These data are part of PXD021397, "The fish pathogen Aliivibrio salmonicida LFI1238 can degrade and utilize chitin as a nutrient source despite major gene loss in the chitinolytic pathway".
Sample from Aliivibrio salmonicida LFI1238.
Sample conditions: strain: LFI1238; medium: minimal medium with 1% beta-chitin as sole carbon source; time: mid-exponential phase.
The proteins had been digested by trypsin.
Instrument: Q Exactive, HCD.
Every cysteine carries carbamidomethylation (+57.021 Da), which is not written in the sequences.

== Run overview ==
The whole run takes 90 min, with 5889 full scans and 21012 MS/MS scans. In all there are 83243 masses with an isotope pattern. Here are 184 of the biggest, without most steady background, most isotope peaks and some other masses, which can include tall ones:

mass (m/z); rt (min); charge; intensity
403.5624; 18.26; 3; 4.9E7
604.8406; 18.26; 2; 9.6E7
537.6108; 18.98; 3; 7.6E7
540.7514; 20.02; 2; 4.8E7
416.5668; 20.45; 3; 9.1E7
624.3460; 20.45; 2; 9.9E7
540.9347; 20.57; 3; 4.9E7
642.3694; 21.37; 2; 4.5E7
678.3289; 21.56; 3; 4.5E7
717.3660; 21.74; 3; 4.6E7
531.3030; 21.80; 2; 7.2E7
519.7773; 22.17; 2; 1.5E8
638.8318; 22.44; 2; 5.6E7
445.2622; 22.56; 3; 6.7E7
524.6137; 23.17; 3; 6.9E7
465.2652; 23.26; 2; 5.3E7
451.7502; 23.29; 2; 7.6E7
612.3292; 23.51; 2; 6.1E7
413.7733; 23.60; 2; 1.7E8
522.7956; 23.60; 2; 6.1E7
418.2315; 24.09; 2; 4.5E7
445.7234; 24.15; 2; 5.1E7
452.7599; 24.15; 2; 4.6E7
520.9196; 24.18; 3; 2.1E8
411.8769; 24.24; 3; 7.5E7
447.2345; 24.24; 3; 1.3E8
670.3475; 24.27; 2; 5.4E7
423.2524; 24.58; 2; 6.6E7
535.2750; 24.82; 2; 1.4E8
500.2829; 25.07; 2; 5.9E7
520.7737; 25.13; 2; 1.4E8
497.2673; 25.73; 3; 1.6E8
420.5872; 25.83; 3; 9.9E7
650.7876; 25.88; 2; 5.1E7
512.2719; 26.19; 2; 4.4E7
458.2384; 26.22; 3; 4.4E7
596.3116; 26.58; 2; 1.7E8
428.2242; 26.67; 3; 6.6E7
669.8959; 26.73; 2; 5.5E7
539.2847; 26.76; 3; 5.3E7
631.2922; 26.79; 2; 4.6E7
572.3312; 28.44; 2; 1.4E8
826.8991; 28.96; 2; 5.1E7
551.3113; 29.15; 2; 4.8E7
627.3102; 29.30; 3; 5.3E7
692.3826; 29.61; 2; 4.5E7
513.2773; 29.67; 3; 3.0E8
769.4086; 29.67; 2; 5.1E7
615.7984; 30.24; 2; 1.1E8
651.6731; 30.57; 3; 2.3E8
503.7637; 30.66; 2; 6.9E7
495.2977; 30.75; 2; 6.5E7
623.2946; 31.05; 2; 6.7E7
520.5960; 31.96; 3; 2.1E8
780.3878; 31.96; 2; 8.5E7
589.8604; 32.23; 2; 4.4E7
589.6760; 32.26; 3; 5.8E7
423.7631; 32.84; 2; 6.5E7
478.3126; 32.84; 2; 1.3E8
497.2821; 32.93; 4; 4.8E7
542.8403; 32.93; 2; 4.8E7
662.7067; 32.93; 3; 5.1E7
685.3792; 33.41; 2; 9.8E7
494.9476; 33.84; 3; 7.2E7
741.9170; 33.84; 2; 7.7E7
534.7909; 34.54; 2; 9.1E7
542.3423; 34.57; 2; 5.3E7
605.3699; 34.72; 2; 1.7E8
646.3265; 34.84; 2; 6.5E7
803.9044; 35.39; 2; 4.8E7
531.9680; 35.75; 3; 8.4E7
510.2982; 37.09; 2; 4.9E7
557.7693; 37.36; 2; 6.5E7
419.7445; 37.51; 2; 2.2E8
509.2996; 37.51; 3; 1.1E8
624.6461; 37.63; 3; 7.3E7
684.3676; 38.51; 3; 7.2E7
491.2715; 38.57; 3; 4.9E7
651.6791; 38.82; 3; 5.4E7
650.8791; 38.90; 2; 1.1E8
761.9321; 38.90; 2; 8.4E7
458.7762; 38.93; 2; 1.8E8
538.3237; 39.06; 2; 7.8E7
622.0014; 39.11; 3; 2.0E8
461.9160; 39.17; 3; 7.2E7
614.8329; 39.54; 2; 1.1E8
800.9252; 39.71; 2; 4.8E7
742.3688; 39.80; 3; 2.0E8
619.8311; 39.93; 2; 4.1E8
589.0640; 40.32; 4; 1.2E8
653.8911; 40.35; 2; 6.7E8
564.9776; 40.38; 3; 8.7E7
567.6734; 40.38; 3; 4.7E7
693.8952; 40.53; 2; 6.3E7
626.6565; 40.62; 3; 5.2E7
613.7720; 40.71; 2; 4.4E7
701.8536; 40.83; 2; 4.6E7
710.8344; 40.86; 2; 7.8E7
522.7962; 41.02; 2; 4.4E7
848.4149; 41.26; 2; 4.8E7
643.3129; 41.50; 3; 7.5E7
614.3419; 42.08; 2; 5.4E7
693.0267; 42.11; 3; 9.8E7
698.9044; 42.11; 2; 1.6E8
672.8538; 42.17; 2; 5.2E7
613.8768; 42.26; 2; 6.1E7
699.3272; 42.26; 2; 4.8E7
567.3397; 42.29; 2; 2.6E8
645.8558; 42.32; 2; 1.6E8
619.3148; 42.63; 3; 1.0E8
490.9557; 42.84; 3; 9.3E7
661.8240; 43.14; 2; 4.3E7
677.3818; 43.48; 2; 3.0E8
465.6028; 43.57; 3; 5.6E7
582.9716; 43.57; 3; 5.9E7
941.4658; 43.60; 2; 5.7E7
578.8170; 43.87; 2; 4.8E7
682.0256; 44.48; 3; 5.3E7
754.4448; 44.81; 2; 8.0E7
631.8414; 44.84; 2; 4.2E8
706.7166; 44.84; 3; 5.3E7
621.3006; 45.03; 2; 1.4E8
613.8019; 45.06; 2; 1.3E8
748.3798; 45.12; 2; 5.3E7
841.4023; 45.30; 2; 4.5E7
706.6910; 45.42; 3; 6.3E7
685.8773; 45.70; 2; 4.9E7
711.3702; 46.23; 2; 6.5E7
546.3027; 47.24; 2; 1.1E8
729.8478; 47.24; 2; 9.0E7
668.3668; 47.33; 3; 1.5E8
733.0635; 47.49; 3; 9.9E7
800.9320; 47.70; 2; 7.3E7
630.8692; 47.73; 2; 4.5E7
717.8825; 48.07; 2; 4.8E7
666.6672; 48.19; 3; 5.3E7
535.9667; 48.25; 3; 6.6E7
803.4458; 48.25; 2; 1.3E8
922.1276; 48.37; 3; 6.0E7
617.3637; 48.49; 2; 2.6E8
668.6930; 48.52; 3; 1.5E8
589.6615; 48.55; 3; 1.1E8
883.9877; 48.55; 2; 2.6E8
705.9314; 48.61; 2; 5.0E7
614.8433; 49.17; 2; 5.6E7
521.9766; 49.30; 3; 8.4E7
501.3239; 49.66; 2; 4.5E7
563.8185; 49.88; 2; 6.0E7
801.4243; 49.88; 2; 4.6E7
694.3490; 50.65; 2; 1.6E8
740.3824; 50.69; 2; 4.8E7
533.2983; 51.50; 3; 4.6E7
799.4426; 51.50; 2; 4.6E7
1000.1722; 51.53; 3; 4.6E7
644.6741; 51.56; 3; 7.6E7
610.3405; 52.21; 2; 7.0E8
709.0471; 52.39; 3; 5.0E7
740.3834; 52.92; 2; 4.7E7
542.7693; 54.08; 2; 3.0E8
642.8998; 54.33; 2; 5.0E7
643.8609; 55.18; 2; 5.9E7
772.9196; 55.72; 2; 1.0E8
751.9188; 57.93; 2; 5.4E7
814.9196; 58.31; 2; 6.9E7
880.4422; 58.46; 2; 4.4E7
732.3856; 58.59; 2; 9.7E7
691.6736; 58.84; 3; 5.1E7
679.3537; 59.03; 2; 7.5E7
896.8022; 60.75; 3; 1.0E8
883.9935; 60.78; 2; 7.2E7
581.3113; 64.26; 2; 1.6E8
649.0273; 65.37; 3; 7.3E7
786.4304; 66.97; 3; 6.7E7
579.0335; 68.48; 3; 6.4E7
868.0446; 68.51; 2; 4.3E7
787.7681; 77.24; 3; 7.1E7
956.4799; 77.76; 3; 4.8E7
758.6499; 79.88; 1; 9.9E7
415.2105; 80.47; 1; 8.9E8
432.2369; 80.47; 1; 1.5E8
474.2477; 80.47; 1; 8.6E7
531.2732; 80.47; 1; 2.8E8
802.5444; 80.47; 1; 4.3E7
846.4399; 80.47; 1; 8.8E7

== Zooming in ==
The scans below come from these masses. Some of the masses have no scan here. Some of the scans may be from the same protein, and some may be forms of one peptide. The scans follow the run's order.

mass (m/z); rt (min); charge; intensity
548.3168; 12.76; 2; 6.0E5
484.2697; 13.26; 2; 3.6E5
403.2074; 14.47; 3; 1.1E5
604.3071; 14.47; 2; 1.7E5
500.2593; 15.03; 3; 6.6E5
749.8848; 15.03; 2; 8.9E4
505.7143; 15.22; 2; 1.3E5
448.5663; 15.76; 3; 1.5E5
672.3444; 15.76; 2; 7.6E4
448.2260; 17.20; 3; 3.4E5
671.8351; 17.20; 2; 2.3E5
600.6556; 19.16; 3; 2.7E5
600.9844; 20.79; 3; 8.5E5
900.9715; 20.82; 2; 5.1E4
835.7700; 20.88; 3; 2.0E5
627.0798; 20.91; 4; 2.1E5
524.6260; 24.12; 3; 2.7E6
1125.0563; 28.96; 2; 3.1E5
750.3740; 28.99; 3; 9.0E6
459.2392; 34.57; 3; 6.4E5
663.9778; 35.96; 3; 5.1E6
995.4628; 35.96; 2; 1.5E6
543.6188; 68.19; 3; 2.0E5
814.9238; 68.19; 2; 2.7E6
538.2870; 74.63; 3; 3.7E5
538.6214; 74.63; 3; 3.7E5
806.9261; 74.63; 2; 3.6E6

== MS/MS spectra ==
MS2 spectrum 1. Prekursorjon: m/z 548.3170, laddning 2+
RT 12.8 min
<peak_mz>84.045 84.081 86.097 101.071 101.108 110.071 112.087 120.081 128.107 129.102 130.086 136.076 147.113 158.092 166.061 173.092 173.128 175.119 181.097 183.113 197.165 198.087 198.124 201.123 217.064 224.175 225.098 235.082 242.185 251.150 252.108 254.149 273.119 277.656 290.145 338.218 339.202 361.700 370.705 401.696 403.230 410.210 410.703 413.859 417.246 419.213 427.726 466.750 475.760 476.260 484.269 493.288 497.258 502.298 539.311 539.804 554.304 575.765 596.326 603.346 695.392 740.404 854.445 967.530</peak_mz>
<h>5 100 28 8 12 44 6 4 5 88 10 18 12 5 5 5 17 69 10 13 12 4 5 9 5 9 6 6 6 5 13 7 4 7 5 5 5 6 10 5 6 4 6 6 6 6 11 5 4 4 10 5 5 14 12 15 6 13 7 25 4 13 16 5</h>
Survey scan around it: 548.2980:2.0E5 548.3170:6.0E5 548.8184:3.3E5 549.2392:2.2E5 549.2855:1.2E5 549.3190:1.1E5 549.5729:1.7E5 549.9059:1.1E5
Proposed peptide: KLNHTVLDR
Posterior probability: 0.99
Assigned peaks: {"imm(K-NH3)": 84.081, "imm(L/I)": 86.097, "a1": 101.108, "imm(H)": 110.071, "imm(R-NH3)": 112.087, "y1-NH3": 158.092, "TV-CO internal": 173.128, "y1": 175.119, "TV-H2O internal": 183.113, "TV internal": 201.123, "b2-H2O": 224.175, "b2": 242.185, "NH internal": 252.108, "y2-NH3": 273.119, "y2": 290.145, "b3-H2O": 338.218, "b3-NH3": 339.202, "y6-H2O^2": 361.700, "y6^2": 370.705, "y3": 403.230, "y7-NH3^2": 419.213, "y7^2": 427.726, "y8-NH3^2": 475.760, "b4-NH3": 476.260, "y8^2": 484.269, "b4": 493.288, "y4": 502.298, "precursor-H2O^2": 539.311, "precursor-NH3^2": 539.804, "y5": 603.346, "y6": 740.404, "y7": 854.445, "y8": 967.530}

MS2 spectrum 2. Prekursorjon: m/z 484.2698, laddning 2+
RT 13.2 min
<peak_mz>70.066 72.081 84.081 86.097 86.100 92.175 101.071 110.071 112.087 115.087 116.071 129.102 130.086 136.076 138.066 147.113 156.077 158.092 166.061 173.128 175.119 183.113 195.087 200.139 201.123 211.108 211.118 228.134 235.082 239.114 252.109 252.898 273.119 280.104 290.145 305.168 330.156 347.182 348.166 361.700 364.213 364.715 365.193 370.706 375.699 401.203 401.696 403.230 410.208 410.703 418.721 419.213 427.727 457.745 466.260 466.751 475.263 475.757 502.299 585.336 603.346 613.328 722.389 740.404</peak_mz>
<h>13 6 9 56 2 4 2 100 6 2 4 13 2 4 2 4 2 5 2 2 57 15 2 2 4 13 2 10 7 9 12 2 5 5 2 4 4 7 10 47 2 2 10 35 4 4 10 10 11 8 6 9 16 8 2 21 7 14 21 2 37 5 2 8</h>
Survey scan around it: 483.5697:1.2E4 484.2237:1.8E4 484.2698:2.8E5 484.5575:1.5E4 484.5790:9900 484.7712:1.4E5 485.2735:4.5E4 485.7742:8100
Relative to scan 1, the neutral mass is about 128.09 Da lighter. Shared peaks include scan 1's y1, y2, y3, y4, y5, y6, y6^2 and y7^2. Shifted by that mass: that scan's b4 to 365.193 (b3 here).
Proposed peptide: LNHTVLDR
Posterior probability: 0.99
Assigned peaks: {"imm(V)": 72.081, "imm(L/I)": 86.097, "imm(H)": 110.071, "imm(R-NH3)": 112.087, "y1-NH3": 158.092, "TV-CO internal": 173.128, "y1": 175.119, "TV-H2O internal": 183.113, "a2": 200.139, "TV internal": 201.123, "b2-NH3": 211.108, "HT-CO internal": 211.118, "b2": 228.134, "HT internal": 239.114, "NH internal": 252.109, "y2-NH3": 273.119, "y2": 290.145, "b3-H2O": 347.182, "b3-NH3": 348.166, "y6-H2O^2": 361.700, "b3": 365.193, "y6^2": 370.706, "y3": 403.230, "y7-H2O^2": 418.721, "y7-NH3^2": 419.213, "y7^2": 427.727, "precursor-H2O^2": 475.263, "precursor-NH3^2": 475.757, "y4": 502.299, "y5-H2O": 585.336, "y5": 603.346, "y6-H2O": 722.389, "y6": 740.404}

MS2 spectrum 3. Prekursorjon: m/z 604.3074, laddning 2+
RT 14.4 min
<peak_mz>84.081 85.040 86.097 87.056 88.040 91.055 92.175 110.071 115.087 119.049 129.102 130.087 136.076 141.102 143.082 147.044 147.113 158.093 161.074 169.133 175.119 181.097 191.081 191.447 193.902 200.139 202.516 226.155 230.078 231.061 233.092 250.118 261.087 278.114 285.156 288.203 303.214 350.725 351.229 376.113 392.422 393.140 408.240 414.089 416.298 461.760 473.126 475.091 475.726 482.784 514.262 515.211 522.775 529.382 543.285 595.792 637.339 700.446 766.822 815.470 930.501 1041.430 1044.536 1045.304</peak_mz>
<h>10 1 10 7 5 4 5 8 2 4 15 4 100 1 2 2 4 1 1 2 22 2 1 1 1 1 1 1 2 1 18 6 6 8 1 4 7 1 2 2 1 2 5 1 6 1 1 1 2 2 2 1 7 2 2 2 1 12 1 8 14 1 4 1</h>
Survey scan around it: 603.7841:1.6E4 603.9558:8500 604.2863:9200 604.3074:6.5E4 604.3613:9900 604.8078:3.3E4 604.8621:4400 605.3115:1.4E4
Proposed peptide: YNDDGNLIKR
Posterior probability: 0.99
Assigned peaks: {"imm(K-NH3)": 84.081, "imm(L/I)": 86.097, "imm(N)": 87.056, "imm(D)": 88.040, "imm(Y)": 136.076, "y1-NH3": 158.093, "y1": 175.119, "ND internal": 230.078, "DD internal": 231.061, "a2": 250.118, "b2-NH3": 261.087, "b2": 278.114, "GNL internal": 285.156, "y2": 303.214, "y6^2": 350.725, "b3-NH3": 376.113, "b3": 393.140, "y7^2": 408.240, "y3": 416.298, "y9-NH3^2": 514.262, "y9^2": 522.775, "y4": 529.382, "precursor-NH3^2": 595.792, "y6": 700.446, "y7": 815.470, "y8": 930.501, "y9": 1044.536}

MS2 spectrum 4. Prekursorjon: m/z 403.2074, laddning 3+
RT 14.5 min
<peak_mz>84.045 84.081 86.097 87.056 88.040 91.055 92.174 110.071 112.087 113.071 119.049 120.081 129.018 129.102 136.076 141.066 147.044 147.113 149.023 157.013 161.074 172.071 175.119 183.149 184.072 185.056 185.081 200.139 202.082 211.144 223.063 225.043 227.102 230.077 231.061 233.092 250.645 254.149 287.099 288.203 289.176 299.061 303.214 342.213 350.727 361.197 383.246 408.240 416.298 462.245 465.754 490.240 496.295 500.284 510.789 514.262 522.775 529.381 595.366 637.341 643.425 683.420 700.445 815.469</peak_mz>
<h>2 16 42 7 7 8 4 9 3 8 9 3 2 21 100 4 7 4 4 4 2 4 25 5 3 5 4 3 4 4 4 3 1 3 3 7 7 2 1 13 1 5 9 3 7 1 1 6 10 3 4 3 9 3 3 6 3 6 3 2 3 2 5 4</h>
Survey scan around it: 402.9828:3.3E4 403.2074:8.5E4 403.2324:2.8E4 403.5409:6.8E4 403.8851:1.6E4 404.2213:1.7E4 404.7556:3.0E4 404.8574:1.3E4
The same neutral mass as scan 3, at another charge and at about the same time. Shared peaks include that scan's y2, y3, y4, y6, y6^2, y7, y7^2 and y9^2.
Proposed peptide: YNDDGNLIKR
Posterior probability: 0.99
Assigned peaks: {"imm(K-NH3)": 84.081, "imm(L/I)": 86.097, "imm(N)": 87.056, "imm(D)": 88.040, "imm(R-NH3)": 112.087, "imm(Y)": 136.076, "GN internal": 172.071, "y1": 175.119, "y3-NH3^2": 200.139, "ND-CO internal": 202.082, "ND internal": 230.077, "DD internal": 231.061, "DGN internal": 287.099, "y2": 303.214, "y6-NH3^2": 342.213, "y6^2": 350.727, "y7^2": 408.240, "y3": 416.298, "y8^2": 465.754, "y9-NH3^2": 514.262, "y9^2": 522.775, "y4": 529.381, "y5": 643.425, "y6-NH3": 683.420, "y6": 700.445, "y7": 815.469}

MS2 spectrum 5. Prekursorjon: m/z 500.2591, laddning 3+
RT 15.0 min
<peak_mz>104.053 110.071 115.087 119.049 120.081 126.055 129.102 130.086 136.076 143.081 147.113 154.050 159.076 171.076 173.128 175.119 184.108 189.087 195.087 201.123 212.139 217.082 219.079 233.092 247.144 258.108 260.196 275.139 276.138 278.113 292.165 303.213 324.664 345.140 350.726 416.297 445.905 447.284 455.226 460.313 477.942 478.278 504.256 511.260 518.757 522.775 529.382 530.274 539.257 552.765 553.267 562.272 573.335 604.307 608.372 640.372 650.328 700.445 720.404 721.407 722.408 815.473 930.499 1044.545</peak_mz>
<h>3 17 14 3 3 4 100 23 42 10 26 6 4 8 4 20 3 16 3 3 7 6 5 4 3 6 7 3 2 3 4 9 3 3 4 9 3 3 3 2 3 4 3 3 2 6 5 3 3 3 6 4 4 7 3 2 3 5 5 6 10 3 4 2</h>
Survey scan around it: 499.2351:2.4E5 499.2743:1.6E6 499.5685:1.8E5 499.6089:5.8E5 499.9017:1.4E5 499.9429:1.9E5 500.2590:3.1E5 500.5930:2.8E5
Compared with scan 4, this peptide measures about 291.16 Da heavier. The peaks in common include that scan's y1, y2, y3, y4, y6, y6^2, y7 and y9^2.
Proposed peptide: YKYNDDGNLIKR
Posterior probability: 0.99
Assigned peaks: {"imm(Y)": 136.076, "y1": 175.119, "b2-NH3": 275.139, "b2": 292.165, "y2": 303.213, "y6^2": 350.726, "y3": 416.297, "y11^3": 445.905, "b3": 455.226, "y9^2": 522.775, "y4": 529.382, "y10^2": 604.307, "y6": 700.445, "y7": 815.473, "y8": 930.499, "y9": 1044.545}

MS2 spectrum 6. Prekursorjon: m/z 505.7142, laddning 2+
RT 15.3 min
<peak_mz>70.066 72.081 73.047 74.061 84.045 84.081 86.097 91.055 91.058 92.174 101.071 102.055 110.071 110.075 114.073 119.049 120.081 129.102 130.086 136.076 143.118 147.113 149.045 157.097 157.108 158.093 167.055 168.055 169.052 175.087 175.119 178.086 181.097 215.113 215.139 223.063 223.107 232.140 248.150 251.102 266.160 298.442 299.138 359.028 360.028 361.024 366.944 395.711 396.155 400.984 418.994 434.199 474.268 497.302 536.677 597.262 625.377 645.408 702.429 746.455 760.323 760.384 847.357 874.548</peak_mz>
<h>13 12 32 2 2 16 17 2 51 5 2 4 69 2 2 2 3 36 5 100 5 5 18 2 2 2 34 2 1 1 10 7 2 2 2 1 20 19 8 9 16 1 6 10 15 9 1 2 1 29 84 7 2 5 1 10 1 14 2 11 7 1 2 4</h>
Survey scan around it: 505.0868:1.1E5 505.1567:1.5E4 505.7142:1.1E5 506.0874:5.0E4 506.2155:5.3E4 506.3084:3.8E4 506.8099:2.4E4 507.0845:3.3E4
Proposed peptide: YSYYSDGR
Posterior probability: 0.99
Assigned peaks: {"imm(Y)": 136.076, "y1-H2O": 157.108, "y1-NH3": 158.093, "y1": 175.119, "y2-NH3": 215.113, "a2": 223.107, "y2": 232.140, "b2": 251.102, "y5^2": 299.138, "b3-H2O": 396.155, "y4": 434.199, "y5": 597.262, "y6": 760.323, "y7": 847.357}

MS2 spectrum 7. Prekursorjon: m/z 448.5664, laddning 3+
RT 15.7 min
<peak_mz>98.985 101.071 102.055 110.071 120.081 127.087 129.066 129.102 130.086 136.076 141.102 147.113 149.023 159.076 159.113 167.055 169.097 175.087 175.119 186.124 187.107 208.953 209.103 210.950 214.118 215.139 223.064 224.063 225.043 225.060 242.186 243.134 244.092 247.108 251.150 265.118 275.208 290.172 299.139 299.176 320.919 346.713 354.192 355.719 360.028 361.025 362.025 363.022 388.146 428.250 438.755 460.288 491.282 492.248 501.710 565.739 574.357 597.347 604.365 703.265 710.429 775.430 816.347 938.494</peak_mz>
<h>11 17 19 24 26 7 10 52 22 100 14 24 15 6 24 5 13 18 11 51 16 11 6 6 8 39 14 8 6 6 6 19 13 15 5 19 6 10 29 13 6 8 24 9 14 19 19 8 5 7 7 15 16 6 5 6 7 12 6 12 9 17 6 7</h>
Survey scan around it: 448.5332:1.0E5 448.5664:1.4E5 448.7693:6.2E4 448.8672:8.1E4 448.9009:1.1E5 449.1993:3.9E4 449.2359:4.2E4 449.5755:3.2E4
Proposed peptide: LEYYSNGEIKK
Posterior probability: 0.99
Assigned peaks: {"imm(E)": 102.055, "y1-H2O": 129.102, "y1-NH3": 130.086, "imm(Y)": 136.076, "y1": 147.113, "a2": 215.139, "b2": 243.134, "y2": 275.208, "SNGE internal": 388.146, "GEIK internal": 428.250, "y5": 574.357, "y7": 775.430, "y8": 938.494}

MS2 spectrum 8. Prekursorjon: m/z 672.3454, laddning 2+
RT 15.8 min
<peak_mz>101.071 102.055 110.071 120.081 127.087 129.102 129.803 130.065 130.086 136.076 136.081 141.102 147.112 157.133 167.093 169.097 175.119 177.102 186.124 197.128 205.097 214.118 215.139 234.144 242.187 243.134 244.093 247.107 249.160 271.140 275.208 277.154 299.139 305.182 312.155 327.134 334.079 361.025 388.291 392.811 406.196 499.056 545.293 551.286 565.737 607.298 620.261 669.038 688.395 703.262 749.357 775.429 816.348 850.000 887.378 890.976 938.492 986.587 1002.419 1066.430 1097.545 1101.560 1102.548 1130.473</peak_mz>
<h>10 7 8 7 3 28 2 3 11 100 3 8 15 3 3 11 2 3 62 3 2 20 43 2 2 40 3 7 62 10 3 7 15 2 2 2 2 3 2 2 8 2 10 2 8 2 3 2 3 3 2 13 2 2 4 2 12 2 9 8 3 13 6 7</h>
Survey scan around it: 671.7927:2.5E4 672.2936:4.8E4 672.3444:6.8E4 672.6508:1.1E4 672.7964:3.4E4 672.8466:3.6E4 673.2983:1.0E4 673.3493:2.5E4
Same neutral mass as scan 7, at another charge and at about the same time. Recurring here: that scan's b2, y1, y2, y7 and y8.
Proposed peptide: LEYYSNGEIKK
Posterior probability: 0.99
Assigned peaks: {"imm(E)": 102.055, "y1-H2O": 129.102, "y1-NH3": 130.086, "imm(Y)": 136.076, "y1": 147.112, "a2": 215.139, "IK internal": 242.187, "b2": 243.134, "y2": 275.208, "YY-CO internal": 299.139, "YY internal": 327.134, "y3": 388.291, "b3": 406.196, "y9^2": 551.286, "y6": 688.395, "y7": 775.429, "y8": 938.492, "y9": 1101.560}

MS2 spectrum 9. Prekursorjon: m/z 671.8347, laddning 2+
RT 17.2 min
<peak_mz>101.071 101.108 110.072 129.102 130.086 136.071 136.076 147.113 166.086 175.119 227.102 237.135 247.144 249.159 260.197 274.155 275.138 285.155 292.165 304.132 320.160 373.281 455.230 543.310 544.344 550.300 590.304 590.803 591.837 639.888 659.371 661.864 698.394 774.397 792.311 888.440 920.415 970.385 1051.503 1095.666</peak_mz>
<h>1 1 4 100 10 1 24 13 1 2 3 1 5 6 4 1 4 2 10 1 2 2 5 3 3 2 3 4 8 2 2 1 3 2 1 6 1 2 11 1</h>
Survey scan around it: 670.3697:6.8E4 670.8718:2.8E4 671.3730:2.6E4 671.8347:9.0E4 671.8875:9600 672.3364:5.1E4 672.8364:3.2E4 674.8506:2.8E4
Compared with scan 5, this peptide measures about 156.10 Da lighter. Shared peaks include that scan's b2 and b3. Moved by the same mass: that scan's y2 to 147.113 (y1 here), y3 to 260.197 (y2 here), y4 to 373.281 (y3 here), y6 to 544.344 (y5 here), y7 to 659.371 (y6 here).
Proposed peptide: YKYNDDGNLIK
Posterior probability: 0.99
Assigned peaks: {"imm(K)": 101.108, "y1-H2O": 129.102, "y1-NH3": 130.086, "imm(Y)": 136.076, "y1": 147.113, "y2": 260.197, "b2-H2O": 274.155, "b2-NH3": 275.138, "GNL internal": 285.155, "b2": 292.165, "y3": 373.281, "b3": 455.230, "y5": 544.344, "y10^2": 590.304, "y10^2+i": 590.803, "y6": 659.371, "y7": 774.397, "y8": 888.440, "b8": 970.385, "y9": 1051.503}

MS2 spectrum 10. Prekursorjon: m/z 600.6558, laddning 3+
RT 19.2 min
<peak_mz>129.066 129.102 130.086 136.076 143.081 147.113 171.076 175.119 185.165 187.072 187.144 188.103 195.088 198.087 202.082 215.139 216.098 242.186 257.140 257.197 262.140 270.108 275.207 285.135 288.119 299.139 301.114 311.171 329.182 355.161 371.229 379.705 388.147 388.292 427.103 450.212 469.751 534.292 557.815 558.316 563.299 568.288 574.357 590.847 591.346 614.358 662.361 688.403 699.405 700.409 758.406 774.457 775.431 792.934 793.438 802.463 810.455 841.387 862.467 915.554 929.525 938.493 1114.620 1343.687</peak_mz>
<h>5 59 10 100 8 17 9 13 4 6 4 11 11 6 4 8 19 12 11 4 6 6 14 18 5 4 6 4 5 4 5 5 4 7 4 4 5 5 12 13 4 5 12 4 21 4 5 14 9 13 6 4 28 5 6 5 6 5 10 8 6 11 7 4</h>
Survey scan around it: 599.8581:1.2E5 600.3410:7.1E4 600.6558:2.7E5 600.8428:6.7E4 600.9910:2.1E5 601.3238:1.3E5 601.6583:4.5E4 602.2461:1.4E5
Against scan 7, this peptide measures about 456.27 Da heavier. Shared peaks include scan 7's y1, y2, y5, y7 and y8. Moved by the same mass: that scan's b2 to 699.405 (b6 here).
Proposed peptide: NTLKLEYYSNGEIKK
Posterior probability: 0.99
Assigned peaks: {"y1-H2O": 129.102, "y1-NH3": 130.086, "imm(Y)": 136.076, "y1": 147.113, "GE internal": 187.072, "TL-CO internal": 187.144, "a2": 188.103, "b2-H2O": 198.087, "SN internal": 202.082, "TL internal": 215.139, "b2": 216.098, "LK internal": 242.186, "y2-H2O": 257.197, "y2": 275.207, "NGE internal": 301.114, "b3-H2O": 311.171, "b3": 329.182, "KLE internal": 371.229, "y7-NH3^2": 379.705, "SNGE internal": 388.147, "y3": 388.292, "y8^2": 469.751, "KLEY internal": 534.292, "y5": 574.357, "y6": 688.403, "b6": 699.405, "y7-NH3": 758.406, "y7": 775.431, "y13^2": 792.934, "y13^2+i": 793.438, "b7": 862.467, "y8": 938.493, "y11": 1343.687}

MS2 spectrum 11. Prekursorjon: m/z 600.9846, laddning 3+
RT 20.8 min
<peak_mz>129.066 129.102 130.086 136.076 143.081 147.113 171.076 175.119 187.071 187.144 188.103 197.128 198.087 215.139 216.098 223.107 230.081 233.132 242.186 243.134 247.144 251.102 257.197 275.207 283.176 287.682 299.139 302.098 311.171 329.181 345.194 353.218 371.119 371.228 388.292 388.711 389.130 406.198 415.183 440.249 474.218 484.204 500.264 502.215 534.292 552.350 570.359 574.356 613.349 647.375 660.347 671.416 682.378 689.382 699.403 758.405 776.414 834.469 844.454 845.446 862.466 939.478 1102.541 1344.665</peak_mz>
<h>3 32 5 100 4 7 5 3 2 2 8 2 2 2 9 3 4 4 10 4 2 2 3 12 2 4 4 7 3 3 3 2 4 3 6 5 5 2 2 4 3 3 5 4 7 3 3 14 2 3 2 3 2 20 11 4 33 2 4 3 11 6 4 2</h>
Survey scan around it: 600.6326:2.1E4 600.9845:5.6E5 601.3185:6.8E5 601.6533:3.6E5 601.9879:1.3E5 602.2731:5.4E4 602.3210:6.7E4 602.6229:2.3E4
Compared with scan 10, the neutral mass is about 0.99 Da heavier. Recurring here: that scan's b2, b3, b6, b7, y1, y2, y3 and y5. Moved by the same mass: scan 10's y6 to 689.382, y7 to 776.414, y8 to 939.478, y11 to 1344.665.
Proposed peptide: NTLKLEYYSN[Deamidated]GEIKK
Posterior probability: 0.99
Assigned peaks: {"y1-H2O": 129.102, "y1-NH3": 130.086, "imm(Y)": 136.076, "y1": 147.113, "GE internal": 187.071, "TL-CO internal": 187.144, "a2": 188.103, "TL-H2O internal": 197.128, "b2-H2O": 198.087, "TL internal": 215.139, "b2": 216.098, "YS-CO internal": 223.107, "LK internal": 242.186, "LE internal": 243.134, "YS internal": 251.102, "y2-H2O": 257.197, "y2": 275.207, "y5^2": 287.682, "N[Deamidated]GE internal": 302.098, "b3-H2O": 311.171, "b3": 329.181, "y6^2": 345.194, "KLE-H2O internal": 353.218, "KLE internal": 371.228, "y3": 388.292, "y7^2": 388.711, "SN[Deamidated]GE internal": 389.130, "LEY internal": 406.198, "N[Deamidated]GEI internal": 415.183, "b4-NH3": 440.249, "KLEY internal": 534.292, "b5-H2O": 552.350, "b5": 570.359, "y5": 574.356, "b6-NH3": 682.378, "y6": 689.382, "b6": 699.403, "y7-H2O": 758.405, "y7": 776.414, "a7": 834.469, "b7-H2O": 844.454, "b7-NH3": 845.446, "b7": 862.466, "y8": 939.478, "y9": 1102.541, "y11": 1344.665}

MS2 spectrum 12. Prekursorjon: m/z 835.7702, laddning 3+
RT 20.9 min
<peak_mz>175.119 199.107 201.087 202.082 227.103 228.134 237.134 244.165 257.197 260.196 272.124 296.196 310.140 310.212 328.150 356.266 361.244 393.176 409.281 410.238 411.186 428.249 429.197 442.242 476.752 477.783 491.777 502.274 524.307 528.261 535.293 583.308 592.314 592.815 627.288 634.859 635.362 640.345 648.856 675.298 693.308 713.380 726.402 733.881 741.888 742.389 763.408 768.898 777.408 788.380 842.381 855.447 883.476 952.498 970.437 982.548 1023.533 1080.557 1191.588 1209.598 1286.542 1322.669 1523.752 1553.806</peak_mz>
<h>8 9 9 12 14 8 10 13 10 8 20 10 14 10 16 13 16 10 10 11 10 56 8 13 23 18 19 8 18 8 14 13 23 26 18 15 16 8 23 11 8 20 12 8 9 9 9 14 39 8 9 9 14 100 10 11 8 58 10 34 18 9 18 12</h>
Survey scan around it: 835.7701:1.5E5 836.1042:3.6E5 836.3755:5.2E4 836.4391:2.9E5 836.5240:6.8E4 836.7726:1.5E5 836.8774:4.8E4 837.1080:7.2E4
Proposed peptide: KKVFNEHVSNLEGAPETTYTIK
Posterior probability: 0.99
Assigned peaks: {"PE-CO internal": 199.107, "SN internal": 202.082, "PE internal": 227.103, "NL internal": 228.134, "HV internal": 237.134, "b2": 257.197, "y2": 260.196, "PET-H2O internal": 310.140, "PET internal": 328.150, "b3": 356.266, "y3": 361.244, "PETT internal": 429.197, "b7^2": 442.242, "y8^2": 476.752, "b8^2": 491.777, "y4": 524.307, "b9^2": 535.293, "b10-H2O^2": 583.308, "b10^2": 592.314, "b10^2+i": 592.815, "b11-NH3^2": 640.345, "b11^2": 648.856, "PETTYT internal": 693.308, "b12^2": 713.380, "y6": 726.402, "b13^2": 741.888, "b13^2+i": 742.389, "b14-NH3^2": 768.898, "b14^2": 777.408, "y7": 855.447, "b7": 883.476, "y8": 952.498, "b8": 982.548, "y9": 1023.533, "y10": 1080.557, "y11-H2O": 1191.588, "y11": 1209.598, "y14": 1523.752, "b14": 1553.806}

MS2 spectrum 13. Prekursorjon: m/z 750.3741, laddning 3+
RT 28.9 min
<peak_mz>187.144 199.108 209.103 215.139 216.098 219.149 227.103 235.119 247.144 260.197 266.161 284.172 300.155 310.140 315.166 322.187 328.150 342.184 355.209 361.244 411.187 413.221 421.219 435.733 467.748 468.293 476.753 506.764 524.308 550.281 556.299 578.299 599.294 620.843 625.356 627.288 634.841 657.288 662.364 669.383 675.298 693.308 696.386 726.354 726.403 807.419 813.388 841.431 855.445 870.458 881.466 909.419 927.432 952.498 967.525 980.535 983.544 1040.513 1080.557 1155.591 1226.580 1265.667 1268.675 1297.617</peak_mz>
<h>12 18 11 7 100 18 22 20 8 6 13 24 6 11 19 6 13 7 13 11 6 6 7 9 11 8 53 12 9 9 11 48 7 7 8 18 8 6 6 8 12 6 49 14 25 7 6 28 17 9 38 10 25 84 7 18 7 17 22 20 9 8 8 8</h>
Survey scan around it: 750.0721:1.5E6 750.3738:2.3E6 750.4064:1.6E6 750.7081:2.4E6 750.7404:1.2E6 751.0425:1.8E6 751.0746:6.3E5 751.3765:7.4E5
Relative to scan 12, the neutral mass is about 256.19 Da lighter. The peaks in common include scan 12's y2, y3, y4, y6, y7, y8, y8^2 and y10. Moved by the same mass: scan 12's b7 to 627.288 (b5 here), b8 to 726.354 (b6 here), b14 to 1297.617 (b12 here).
Proposed peptide: VFNEHVSNLEGAPETTYTIK
Posterior probability: 0.99
Assigned peaks: {"a2": 219.149, "b2": 247.144, "y2": 260.197, "LEG internal": 300.155, "PET-H2O internal": 310.140, "PET internal": 328.150, "y3": 361.244, "y8-H2O^2": 467.748, "y8^2": 476.753, "y4": 524.308, "a5": 599.294, "y5": 625.356, "b5": 627.288, "PETTYT internal": 693.308, "b6": 726.354, "y6": 726.403, "b7": 813.388, "y7": 855.445, "b8-H2O": 909.419, "b8": 927.432, "y8": 952.498, "b9": 1040.513, "y10": 1080.557, "b11": 1226.580, "b12": 1297.617}
Further peaks fit a co-eluting peptide: TNVPHIHAIGDIVGQPMLAHK/3 at m/z 750.07, with b2 216.098, y2 284.172, b3 315.166, y3 355.209, y4 468.293, b6 662.364, y6 696.386, b8 870.458, y8 881.466, y9 980.535, b9 983.544, b11 1155.591, y12 1265.667, b12 1268.675

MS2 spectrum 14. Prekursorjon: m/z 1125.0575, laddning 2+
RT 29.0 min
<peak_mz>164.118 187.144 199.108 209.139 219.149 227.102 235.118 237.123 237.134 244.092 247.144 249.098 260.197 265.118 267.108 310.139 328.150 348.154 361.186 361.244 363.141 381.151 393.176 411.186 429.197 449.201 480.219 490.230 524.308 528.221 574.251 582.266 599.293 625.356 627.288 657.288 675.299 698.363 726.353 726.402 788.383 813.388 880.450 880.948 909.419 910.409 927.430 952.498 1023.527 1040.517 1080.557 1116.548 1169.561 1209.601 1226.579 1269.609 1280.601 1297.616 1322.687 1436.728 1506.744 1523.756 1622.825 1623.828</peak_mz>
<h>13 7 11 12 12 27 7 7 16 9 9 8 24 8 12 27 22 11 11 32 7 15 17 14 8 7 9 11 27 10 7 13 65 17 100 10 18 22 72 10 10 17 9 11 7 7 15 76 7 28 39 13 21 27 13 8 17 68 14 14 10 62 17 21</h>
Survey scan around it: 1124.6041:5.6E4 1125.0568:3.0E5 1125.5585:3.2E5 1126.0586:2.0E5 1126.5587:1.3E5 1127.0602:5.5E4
Same neutral mass as scan 13, in a different charge state and at about the same time. Recurring here: scan 13's b12, y2, y3, y4, y5, y6, y8 and y10.
Proposed peptide: VFNEHVSNLEGAPETTYTIK
Posterior probability: 0.99
Assigned peaks: {"PE-CO internal": 199.108, "HV-CO internal": 209.139, "a2": 219.149, "PE internal": 227.102, "TY-CO internal": 237.123, "HV internal": 237.134, "NE internal": 244.092, "b2": 247.144, "EH-H2O internal": 249.098, "y2": 260.197, "TY internal": 265.118, "EH internal": 267.108, "PET-H2O internal": 310.139, "PET internal": 328.150, "b3": 361.186, "y3": 361.244, "NEH-H2O internal": 363.141, "NEH internal": 381.151, "PETT internal": 429.197, "NEHV internal": 480.219, "b4": 490.230, "y4": 524.308, "FNEH internal": 528.221, "a5": 599.293, "y5": 625.356, "b5": 627.288, "a6": 698.363, "b6": 726.353, "y6": 726.402, "b7": 813.388, "y16^2": 880.450, "y16^2+i": 880.948, "b8-H2O": 909.419, "b8-NH3": 910.409, "b8": 927.430, "y8": 952.498, "y9": 1023.527, "b9": 1040.517, "y10": 1080.557, "precursor-NH3^2": 1116.548, "b10": 1169.561, "y11": 1209.601, "b11": 1226.579, "b12-NH3": 1280.601, "b12": 1297.616, "y12": 1322.687, "y13": 1436.728, "y14-NH3": 1506.744, "y14": 1523.756, "y15": 1622.825, "y15+i": 1623.828}

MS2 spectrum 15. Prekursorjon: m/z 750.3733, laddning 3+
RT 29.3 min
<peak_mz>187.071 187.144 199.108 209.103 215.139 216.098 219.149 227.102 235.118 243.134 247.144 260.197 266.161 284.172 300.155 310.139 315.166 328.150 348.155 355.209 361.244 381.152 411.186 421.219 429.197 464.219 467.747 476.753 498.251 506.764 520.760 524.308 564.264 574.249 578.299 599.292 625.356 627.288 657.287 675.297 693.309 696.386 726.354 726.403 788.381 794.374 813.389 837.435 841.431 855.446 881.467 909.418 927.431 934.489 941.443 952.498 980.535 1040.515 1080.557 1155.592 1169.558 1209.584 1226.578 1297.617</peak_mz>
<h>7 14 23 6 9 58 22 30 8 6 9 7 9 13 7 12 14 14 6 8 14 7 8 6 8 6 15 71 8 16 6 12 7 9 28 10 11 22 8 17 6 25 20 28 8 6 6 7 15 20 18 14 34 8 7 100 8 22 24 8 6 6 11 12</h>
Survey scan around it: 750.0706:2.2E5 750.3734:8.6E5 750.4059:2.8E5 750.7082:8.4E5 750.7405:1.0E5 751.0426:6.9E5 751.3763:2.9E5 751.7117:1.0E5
Same neutral mass as scan 14, in a different charge state and at about the same time. The peaks in common include scan 14's b12, y2, y3, y4, y5, y6, y8 and y10.
Proposed peptide: VFNEHVSNLEGAPETTYTIK
Posterior probability: 0.99
Assigned peaks: {"EG internal": 187.071, "TI-CO internal": 187.144, "PE-CO internal": 199.108, "TI internal": 215.139, "a2": 219.149, "PE internal": 227.102, "LE internal": 243.134, "b2": 247.144, "y2": 260.197, "LEG internal": 300.155, "PET-H2O internal": 310.139, "PET internal": 328.150, "y3": 361.244, "NEH internal": 381.152, "PETT internal": 429.197, "b8^2": 464.219, "y8-H2O^2": 467.747, "y8^2": 476.753, "b9^2": 520.760, "y4": 524.308, "a5": 599.292, "y5": 625.356, "b5": 627.288, "PETTYT internal": 693.309, "b6": 726.354, "y6": 726.403, "b7": 813.389, "y7-H2O": 837.435, "y7": 855.446, "b8-H2O": 909.418, "b8": 927.431, "y8-H2O": 934.489, "y8": 952.498, "b9": 1040.515, "y10": 1080.557, "b10": 1169.558, "b11": 1226.578, "b12": 1297.617}
Further peaks fit a co-eluting peptide: TNVPHIHAIGDIVGQPMLAHK/3 at m/z 750.07, with b2 216.098, y2 284.172, b3 315.166, y3 355.209, y6 696.386, y8 881.467, y9 980.535, b11 1155.592

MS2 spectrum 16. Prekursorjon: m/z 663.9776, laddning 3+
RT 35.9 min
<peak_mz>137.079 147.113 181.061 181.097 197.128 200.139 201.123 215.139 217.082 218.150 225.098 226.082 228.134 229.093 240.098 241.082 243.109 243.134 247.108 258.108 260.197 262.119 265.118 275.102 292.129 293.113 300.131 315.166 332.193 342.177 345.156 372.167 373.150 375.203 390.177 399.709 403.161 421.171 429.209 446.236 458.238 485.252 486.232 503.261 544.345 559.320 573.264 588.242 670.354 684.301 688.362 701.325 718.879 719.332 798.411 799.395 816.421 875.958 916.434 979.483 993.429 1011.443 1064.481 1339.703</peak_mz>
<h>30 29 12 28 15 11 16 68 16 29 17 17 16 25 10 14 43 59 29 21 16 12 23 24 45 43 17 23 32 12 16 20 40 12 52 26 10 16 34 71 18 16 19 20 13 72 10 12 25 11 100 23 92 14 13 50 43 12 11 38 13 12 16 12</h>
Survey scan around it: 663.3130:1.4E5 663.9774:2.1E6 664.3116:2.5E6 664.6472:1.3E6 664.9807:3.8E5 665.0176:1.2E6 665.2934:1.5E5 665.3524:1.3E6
Proposed peptide: QNFISEYEYQEINNAK
Posterior probability: 0.99
Assigned peaks: {"y1": 147.113, "y2-H2O": 200.139, "y2-NH3": 201.123, "EI-CO internal": 215.139, "SE internal": 217.082, "y2": 218.150, "b2-H2O": 225.098, "b2-NH3": 226.082, "IN internal": 228.134, "NN internal": 229.093, "QE-H2O internal": 240.098, "b2": 243.109, "EI internal": 243.134, "QE internal": 258.108, "NF internal": 262.119, "EY-CO internal": 265.118, "EY-H2O internal": 275.102, "YQ internal": 292.129, "EY internal": 293.113, "NNA internal": 300.131, "y3-NH3": 315.166, "y3": 332.193, "INN internal": 342.177, "b3-H2O": 372.167, "b3-NH3": 373.150, "NFI internal": 375.203, "b3": 390.177, "y7-H2O^2": 399.709, "EYQ-H2O internal": 403.161, "EYQ internal": 421.171, "y4-NH3": 429.209, "y4": 446.236, "b4-H2O": 485.252, "b4-NH3": 486.232, "b4": 503.261, "y5": 559.320, "b5-NH3": 573.264, "y6-H2O": 670.354, "y6": 688.362, "b6-H2O": 701.325, "b6": 719.332, "y7-H2O": 798.411, "y7-NH3": 799.395, "y7": 816.421, "y8": 979.483, "b8-H2O": 993.429, "b8": 1011.443}

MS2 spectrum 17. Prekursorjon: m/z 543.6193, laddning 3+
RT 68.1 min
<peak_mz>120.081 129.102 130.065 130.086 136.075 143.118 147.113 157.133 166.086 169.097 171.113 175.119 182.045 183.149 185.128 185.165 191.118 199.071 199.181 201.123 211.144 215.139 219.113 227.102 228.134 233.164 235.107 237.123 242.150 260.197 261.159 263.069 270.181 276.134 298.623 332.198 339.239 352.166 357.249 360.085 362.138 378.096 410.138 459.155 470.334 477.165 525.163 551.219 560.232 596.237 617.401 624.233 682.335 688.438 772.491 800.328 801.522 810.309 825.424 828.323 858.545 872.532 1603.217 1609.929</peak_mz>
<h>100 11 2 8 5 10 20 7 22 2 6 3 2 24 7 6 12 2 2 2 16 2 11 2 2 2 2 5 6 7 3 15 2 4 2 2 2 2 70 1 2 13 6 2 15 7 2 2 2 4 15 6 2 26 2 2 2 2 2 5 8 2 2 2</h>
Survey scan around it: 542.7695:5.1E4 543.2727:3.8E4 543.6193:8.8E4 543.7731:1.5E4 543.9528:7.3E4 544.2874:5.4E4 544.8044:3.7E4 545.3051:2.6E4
Proposed peptide: VDM[Oxidation]DFFGLAFLPIK
Posterior probability: 0.99
Assigned peaks: {"imm(F)": 120.081, "y1-H2O": 129.102, "y1-NH3": 130.086, "GL-CO internal": 143.118, "y1": 147.113, "LA-CO internal": 157.133, "GL internal": 171.113, "LP-CO internal": 183.149, "LA internal": 185.128, "AF-CO internal": 191.118, "LP internal": 211.144, "AF internal": 219.113, "FL-CO internal": 233.164, "GLA internal": 242.150, "y2": 260.197, "FL internal": 261.159, "DM[Oxidation] internal": 263.069, "LAF internal": 332.198, "y3-H2O": 339.239, "FFG internal": 352.166, "y3": 357.249, "b3": 362.138, "DM[Oxidation]D internal": 378.096, "M[Oxidation]DF internal": 410.138, "b4-H2O": 459.155, "y4": 470.334, "b4": 477.165, "DM[Oxidation]DF internal": 525.163, "b5-CH4SO": 560.232, "a5": 596.237, "y5": 617.401, "b5": 624.233, "y6": 688.438, "a7": 800.328, "y7": 801.522, "b7-H2O": 810.309, "b7": 828.323, "y8": 858.545}

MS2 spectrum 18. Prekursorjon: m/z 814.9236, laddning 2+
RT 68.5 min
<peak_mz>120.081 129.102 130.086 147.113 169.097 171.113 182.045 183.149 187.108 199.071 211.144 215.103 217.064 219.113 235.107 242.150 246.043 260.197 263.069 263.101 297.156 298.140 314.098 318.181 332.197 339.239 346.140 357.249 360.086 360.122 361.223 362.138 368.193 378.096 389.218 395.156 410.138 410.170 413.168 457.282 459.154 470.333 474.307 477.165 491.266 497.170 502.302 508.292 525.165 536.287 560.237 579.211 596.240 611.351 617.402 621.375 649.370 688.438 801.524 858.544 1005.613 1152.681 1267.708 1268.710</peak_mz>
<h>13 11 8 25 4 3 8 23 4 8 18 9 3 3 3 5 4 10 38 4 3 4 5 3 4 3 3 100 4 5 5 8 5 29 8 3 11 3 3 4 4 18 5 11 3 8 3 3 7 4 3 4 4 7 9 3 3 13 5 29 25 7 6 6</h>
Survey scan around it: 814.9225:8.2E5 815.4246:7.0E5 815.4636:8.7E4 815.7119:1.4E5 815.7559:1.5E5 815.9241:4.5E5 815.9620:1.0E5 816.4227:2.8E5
Same neutral mass as scan 17, in a different charge state and at about the same time. Recurring here: scan 17's y1, y2, y3, y4, y5, y6, y7 and y8.
Proposed peptide: VDM[Oxidation]DFFGLAFLPIK
Posterior probability: 0.99
Assigned peaks: {"imm(F)": 120.081, "y1-H2O": 129.102, "y1-NH3": 130.086, "y1": 147.113, "GL internal": 171.113, "LP-CO internal": 183.149, "a2": 187.108, "LP internal": 211.144, "b2": 215.103, "AF internal": 219.113, "DF-CO internal": 235.107, "GLA internal": 242.150, "y2": 260.197, "DM[Oxidation] internal": 263.069, "DF internal": 263.101, "b3-CH4SO": 298.140, "FGL internal": 318.181, "LAF internal": 332.197, "y3-H2O": 339.239, "y3": 357.249, "b3": 362.138, "DM[Oxidation]D internal": 378.096, "FGLA internal": 389.218, "M[Oxidation]DF internal": 410.138, "DFF internal": 410.170, "b4-CH4SO": 413.168, "b4-H2O": 459.154, "y4": 470.333, "b4": 477.165, "DM[Oxidation]DF internal": 525.165, "b5-CH4SO": 560.237, "y5": 617.402, "y6": 688.438, "y7": 801.524, "y8": 858.544, "y9": 1005.613, "y10": 1152.681, "y11": 1267.708, "y11+i": 1268.710}

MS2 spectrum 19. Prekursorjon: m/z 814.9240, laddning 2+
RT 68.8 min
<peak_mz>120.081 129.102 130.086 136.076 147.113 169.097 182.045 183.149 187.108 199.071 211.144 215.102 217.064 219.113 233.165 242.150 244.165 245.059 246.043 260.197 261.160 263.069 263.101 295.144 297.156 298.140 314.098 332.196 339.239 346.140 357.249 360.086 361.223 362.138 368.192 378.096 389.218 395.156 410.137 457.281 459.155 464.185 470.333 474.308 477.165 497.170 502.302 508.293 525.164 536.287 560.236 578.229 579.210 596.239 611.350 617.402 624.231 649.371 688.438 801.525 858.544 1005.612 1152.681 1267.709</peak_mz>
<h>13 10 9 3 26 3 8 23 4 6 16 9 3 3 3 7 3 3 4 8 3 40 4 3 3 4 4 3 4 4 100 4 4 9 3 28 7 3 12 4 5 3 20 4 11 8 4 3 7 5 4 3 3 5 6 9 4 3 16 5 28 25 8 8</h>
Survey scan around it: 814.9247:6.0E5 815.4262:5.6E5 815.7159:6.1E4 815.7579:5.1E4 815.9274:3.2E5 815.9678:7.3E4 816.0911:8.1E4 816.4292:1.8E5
Same precursor as scan 18 and at about the same time. The peaks in common include scan 18's y4, y5, y6, y7, y8, y9, y10 and y11.
Proposed peptide: VDM[Oxidation]DFFGLAFLPIK
Posterior probability: 0.99
Assigned peaks: {"imm(F)": 120.081, "y1-H2O": 129.102, "y1-NH3": 130.086, "y1": 147.113, "LP-CO internal": 183.149, "a2": 187.108, "LP internal": 211.144, "b2": 215.102, "AF internal": 219.113, "FL-CO internal": 233.165, "GLA internal": 242.150, "y2": 260.197, "FL internal": 261.160, "DM[Oxidation] internal": 263.069, "DF internal": 263.101, "FF internal": 295.144, "b3-CH4SO": 298.140, "LAF internal": 332.196, "y3-H2O": 339.239, "y3": 357.249, "b3": 362.138, "DM[Oxidation]D internal": 378.096, "FGLA internal": 389.218, "M[Oxidation]DF internal": 410.137, "b4-H2O": 459.155, "y4": 470.333, "b4": 477.165, "DM[Oxidation]DF internal": 525.164, "b5-CH4SO": 560.236, "a5": 596.239, "y5": 617.402, "b5": 624.231, "y6": 688.438, "y7": 801.525, "y8": 858.544, "y9": 1005.612, "y10": 1152.681, "y11": 1267.709}

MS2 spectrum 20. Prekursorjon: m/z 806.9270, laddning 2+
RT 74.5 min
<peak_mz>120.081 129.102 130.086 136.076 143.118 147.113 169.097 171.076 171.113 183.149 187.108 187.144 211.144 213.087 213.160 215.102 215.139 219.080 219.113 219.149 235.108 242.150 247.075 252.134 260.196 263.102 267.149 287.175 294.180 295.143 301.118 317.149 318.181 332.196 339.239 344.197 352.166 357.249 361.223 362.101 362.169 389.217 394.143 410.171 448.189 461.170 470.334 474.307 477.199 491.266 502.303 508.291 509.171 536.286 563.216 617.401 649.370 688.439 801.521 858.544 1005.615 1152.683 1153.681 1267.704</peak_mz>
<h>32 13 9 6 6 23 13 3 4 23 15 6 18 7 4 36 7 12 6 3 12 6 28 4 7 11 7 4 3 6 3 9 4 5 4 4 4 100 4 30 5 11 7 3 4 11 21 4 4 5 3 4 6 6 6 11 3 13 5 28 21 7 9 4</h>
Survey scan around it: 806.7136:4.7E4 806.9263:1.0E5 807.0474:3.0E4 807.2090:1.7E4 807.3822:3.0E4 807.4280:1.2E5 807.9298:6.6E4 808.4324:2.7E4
Against scan 18, the neutral mass is about 15.99 Da lighter. Shared peaks include that scan's y4, y5, y6, y7, y8, y9, y10 and y11. Moved by the same mass: scan 18's b4 to 461.170.
Proposed peptide: VDMDFFGLAFLPIK
Posterior probability: 0.99
Assigned peaks: {"imm(F)": 120.081, "y1-H2O": 129.102, "y1-NH3": 130.086, "GL-CO internal": 143.118, "y1": 147.113, "GL internal": 171.113, "LP-CO internal": 183.149, "a2": 187.108, "LP internal": 211.144, "b2": 215.102, "DM-CO internal": 219.080, "AF internal": 219.113, "DF-CO internal": 235.108, "GLA internal": 242.150, "DM internal": 247.075, "y2": 260.196, "DF internal": 263.102, "FF-CO internal": 267.149, "FF internal": 295.143, "FGL internal": 318.181, "LAF internal": 332.196, "y3-H2O": 339.239, "FFG internal": 352.166, "y3": 357.249, "DMD internal": 362.101, "FGLA internal": 389.217, "MDF internal": 394.143, "DFF internal": 410.171, "b4": 461.170, "y4": 470.334, "DMDF internal": 509.171, "y5": 617.401, "y6": 688.439, "y7": 801.521, "y8": 858.544, "y9": 1005.615, "y10": 1152.683, "y10+i": 1153.681, "y11": 1267.704}

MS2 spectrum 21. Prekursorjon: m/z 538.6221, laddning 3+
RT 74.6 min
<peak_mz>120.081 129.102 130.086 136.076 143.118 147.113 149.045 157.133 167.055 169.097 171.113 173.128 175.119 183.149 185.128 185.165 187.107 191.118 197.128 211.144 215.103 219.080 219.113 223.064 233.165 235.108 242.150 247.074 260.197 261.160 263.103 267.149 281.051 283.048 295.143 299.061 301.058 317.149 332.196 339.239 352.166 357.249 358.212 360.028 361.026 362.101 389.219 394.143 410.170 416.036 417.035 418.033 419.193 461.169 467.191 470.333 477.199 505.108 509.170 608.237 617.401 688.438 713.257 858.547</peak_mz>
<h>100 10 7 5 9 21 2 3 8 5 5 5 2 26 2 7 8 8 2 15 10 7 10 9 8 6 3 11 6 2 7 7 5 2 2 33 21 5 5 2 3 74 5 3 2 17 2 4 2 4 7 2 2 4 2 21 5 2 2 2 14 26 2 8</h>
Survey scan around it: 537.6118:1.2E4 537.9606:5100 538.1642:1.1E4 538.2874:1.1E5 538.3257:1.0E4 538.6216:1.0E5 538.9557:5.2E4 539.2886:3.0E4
Proposed peptide: VDMDFFGLAFLPIK as its M+1 isotope
Posterior probability: 0.99
Assigned peaks: {"imm(F)": 120.081, "y1-H2O": 129.102, "y1-NH3": 130.086, "GL-CO internal": 143.118, "y1": 147.113, "LA-CO internal": 157.133, "GL internal": 171.113, "LP-CO internal": 183.149, "LA internal": 185.128, "a2": 187.107, "AF-CO internal": 191.118, "LP internal": 211.144, "b2": 215.103, "DM-CO internal": 219.080, "AF internal": 219.113, "FL-CO internal": 233.165, "DF-CO internal": 235.108, "GLA internal": 242.150, "DM internal": 247.074, "y2": 260.197, "FL internal": 261.160, "DF internal": 263.103, "FF-CO internal": 267.149, "FF internal": 295.143, "LAF internal": 332.196, "y3-H2O": 339.239, "FFG internal": 352.166, "y3": 357.249, "FLP internal": 358.212, "DMD internal": 362.101, "FGLA internal": 389.219, "MDF internal": 394.143, "DFF internal": 410.170, "b4": 461.169, "DFFG internal": 467.191, "y4": 470.333, "DMDF internal": 509.170, "b5": 608.237, "y5": 617.401, "y6": 688.438, "y8": 858.547}

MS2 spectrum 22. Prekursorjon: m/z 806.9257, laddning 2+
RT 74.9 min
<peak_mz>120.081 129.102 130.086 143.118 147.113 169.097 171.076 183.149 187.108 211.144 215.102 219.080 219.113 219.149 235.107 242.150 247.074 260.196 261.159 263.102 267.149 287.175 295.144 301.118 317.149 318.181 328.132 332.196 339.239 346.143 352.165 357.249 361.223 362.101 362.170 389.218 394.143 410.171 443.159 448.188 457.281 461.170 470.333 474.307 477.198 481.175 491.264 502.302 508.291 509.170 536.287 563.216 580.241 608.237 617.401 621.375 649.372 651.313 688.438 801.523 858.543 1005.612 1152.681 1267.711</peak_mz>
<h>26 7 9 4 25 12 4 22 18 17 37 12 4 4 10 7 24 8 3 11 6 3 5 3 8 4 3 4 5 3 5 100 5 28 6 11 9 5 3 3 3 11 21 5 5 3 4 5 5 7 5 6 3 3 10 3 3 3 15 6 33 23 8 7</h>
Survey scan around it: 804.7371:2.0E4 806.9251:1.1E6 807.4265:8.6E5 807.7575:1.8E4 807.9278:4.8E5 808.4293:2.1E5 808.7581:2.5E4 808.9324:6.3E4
The same precursor as scan 20 and at about the same time. The peaks in common include scan 20's y4, y5, y6, y7, y8, y9, y10 and y11.
Proposed peptide: VDMDFFGLAFLPIK
Posterior probability: 0.99
Assigned peaks: {"imm(F)": 120.081, "y1-H2O": 129.102, "y1-NH3": 130.086, "y1": 147.113, "LP-CO internal": 183.149, "a2": 187.108, "LP internal": 211.144, "b2": 215.102, "DM-CO internal": 219.080, "AF internal": 219.113, "DF-CO internal": 235.107, "GLA internal": 242.150, "DM internal": 247.074, "y2": 260.196, "FL internal": 261.159, "DF internal": 263.102, "FF-CO internal": 267.149, "FF internal": 295.144, "FGL internal": 318.181, "b3-H2O": 328.132, "LAF internal": 332.196, "y3-H2O": 339.239, "b3": 346.143, "FFG internal": 352.165, "y3": 357.249, "DMD internal": 362.101, "FGLA internal": 389.218, "MDF internal": 394.143, "DFF internal": 410.171, "b4-H2O": 443.159, "b4": 461.170, "y4": 470.333, "DMDF internal": 509.170, "a5": 580.241, "b5": 608.237, "y5": 617.401, "y6": 688.438, "y7": 801.523, "y8": 858.543, "y9": 1005.612, "y10": 1152.681, "y11": 1267.711}

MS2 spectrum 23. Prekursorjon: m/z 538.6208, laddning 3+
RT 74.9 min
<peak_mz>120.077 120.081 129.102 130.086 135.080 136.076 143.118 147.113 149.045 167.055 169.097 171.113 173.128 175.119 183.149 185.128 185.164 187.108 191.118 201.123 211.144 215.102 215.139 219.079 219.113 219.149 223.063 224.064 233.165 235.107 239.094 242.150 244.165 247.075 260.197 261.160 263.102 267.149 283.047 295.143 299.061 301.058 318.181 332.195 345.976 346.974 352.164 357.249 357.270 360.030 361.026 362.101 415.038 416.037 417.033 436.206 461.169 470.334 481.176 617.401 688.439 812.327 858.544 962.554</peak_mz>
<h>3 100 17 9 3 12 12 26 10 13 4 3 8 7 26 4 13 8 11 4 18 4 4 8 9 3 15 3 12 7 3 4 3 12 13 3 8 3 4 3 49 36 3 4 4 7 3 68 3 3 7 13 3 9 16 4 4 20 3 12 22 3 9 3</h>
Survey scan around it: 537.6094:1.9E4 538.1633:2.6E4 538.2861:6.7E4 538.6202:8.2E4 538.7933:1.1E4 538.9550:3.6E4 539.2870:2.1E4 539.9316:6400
Proposed peptide: VDMDFFGLAFLPIK as its M+1 isotope
Posterior probability: 0.99
Assigned peaks: {"imm(F)": 120.081, "y1-H2O": 129.102, "y1-NH3": 130.086, "GL-CO internal": 143.118, "y1": 147.113, "GL internal": 171.113, "LP-CO internal": 183.149, "LA internal": 185.128, "a2": 187.108, "AF-CO internal": 191.118, "LP internal": 211.144, "b2": 215.102, "DM-CO internal": 219.079, "AF internal": 219.113, "FL-CO internal": 233.165, "DF-CO internal": 235.107, "GLA internal": 242.150, "DM internal": 247.075, "y2": 260.197, "FL internal": 261.160, "DF internal": 263.102, "FF-CO internal": 267.149, "FF internal": 295.143, "FGL internal": 318.181, "LAF internal": 332.195, "FFG internal": 352.164, "y3": 357.249, "DMD internal": 362.101, "b4": 461.169, "y4": 470.334, "y5": 617.401, "y6": 688.439, "b7": 812.327, "y8": 858.544}

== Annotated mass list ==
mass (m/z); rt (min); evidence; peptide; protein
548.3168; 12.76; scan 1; KLNHTVLDR; Exported protein (B6ESN2)
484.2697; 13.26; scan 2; LNHTVLDR; Exported protein (B6ESN2)
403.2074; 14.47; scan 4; YNDDGNLIKR; Exported protein (B6ESN2)
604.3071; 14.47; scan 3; YNDDGNLIKR; Exported protein (B6ESN2)
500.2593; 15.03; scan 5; YKYNDDGNLIKR; Exported protein (B6ESN2)
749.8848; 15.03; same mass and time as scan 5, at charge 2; YKYNDDGNLIKR; Exported protein (B6ESN2)
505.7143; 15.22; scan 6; YSYYSDGR; Exported protein (B6ESN2)
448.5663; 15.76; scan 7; LEYYSNGEIKK; Exported protein (B6ESN2)
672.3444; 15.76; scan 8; LEYYSNGEIKK; Exported protein (B6ESN2)
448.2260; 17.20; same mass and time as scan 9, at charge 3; YKYNDDGNLIK; Exported protein (B6ESN2)
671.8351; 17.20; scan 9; YKYNDDGNLIK; Exported protein (B6ESN2)
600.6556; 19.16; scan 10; NTLKLEYYSNGEIKK; Exported protein (B6ESN2)
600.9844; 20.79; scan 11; NTLKLEYYSN[Deamidated]GEIKK; Exported protein (B6ESN2)
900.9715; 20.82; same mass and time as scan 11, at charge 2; NTLKLEYYSN[Deamidated]GEIKK; Exported protein (B6ESN2)
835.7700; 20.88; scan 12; KKVFNEHVSNLEGAPETTYTIK; Exported protein (B6ESN2)
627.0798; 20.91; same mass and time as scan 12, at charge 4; KKVFNEHVSNLEGAPETTYTIK; Exported protein (B6ESN2)
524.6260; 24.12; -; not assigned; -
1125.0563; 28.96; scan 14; VFNEHVSNLEGAPETTYTIK; Exported protein (B6ESN2)
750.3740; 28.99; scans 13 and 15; VFNEHVSNLEGAPETTYTIK; Exported protein (B6ESN2)
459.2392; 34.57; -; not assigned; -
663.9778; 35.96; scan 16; QNFISEYEYQEINNAK; Exported protein (B6ESN2)
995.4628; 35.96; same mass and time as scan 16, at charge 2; QNFISEYEYQEINNAK; Exported protein (B6ESN2)
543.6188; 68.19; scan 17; VDM[Oxidation]DFFGLAFLPIK; Exported protein (B6ESN2)
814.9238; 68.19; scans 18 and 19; VDM[Oxidation]DFFGLAFLPIK; Exported protein (B6ESN2)
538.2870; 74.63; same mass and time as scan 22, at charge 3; VDMDFFGLAFLPIK; Exported protein (B6ESN2)
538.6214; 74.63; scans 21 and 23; VDMDFFGLAFLPIK as its M+1 isotope; Exported protein (B6ESN2)
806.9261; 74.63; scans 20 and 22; VDMDFFGLAFLPIK; Exported protein (B6ESN2)

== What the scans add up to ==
- Scans 1, 2, 3, 4, 5, 6, 7, 8, 9, 10, 11, 12, 13, 14, 15, 16, 17, 18, 19, 20, 21, 22 and 23: 12 peptides of Exported protein (VSAL_II0969, B6ESN2). These scans cover residues 109-124, 131-164, 181-188, 197-220 and 258-271 of its 321 residues.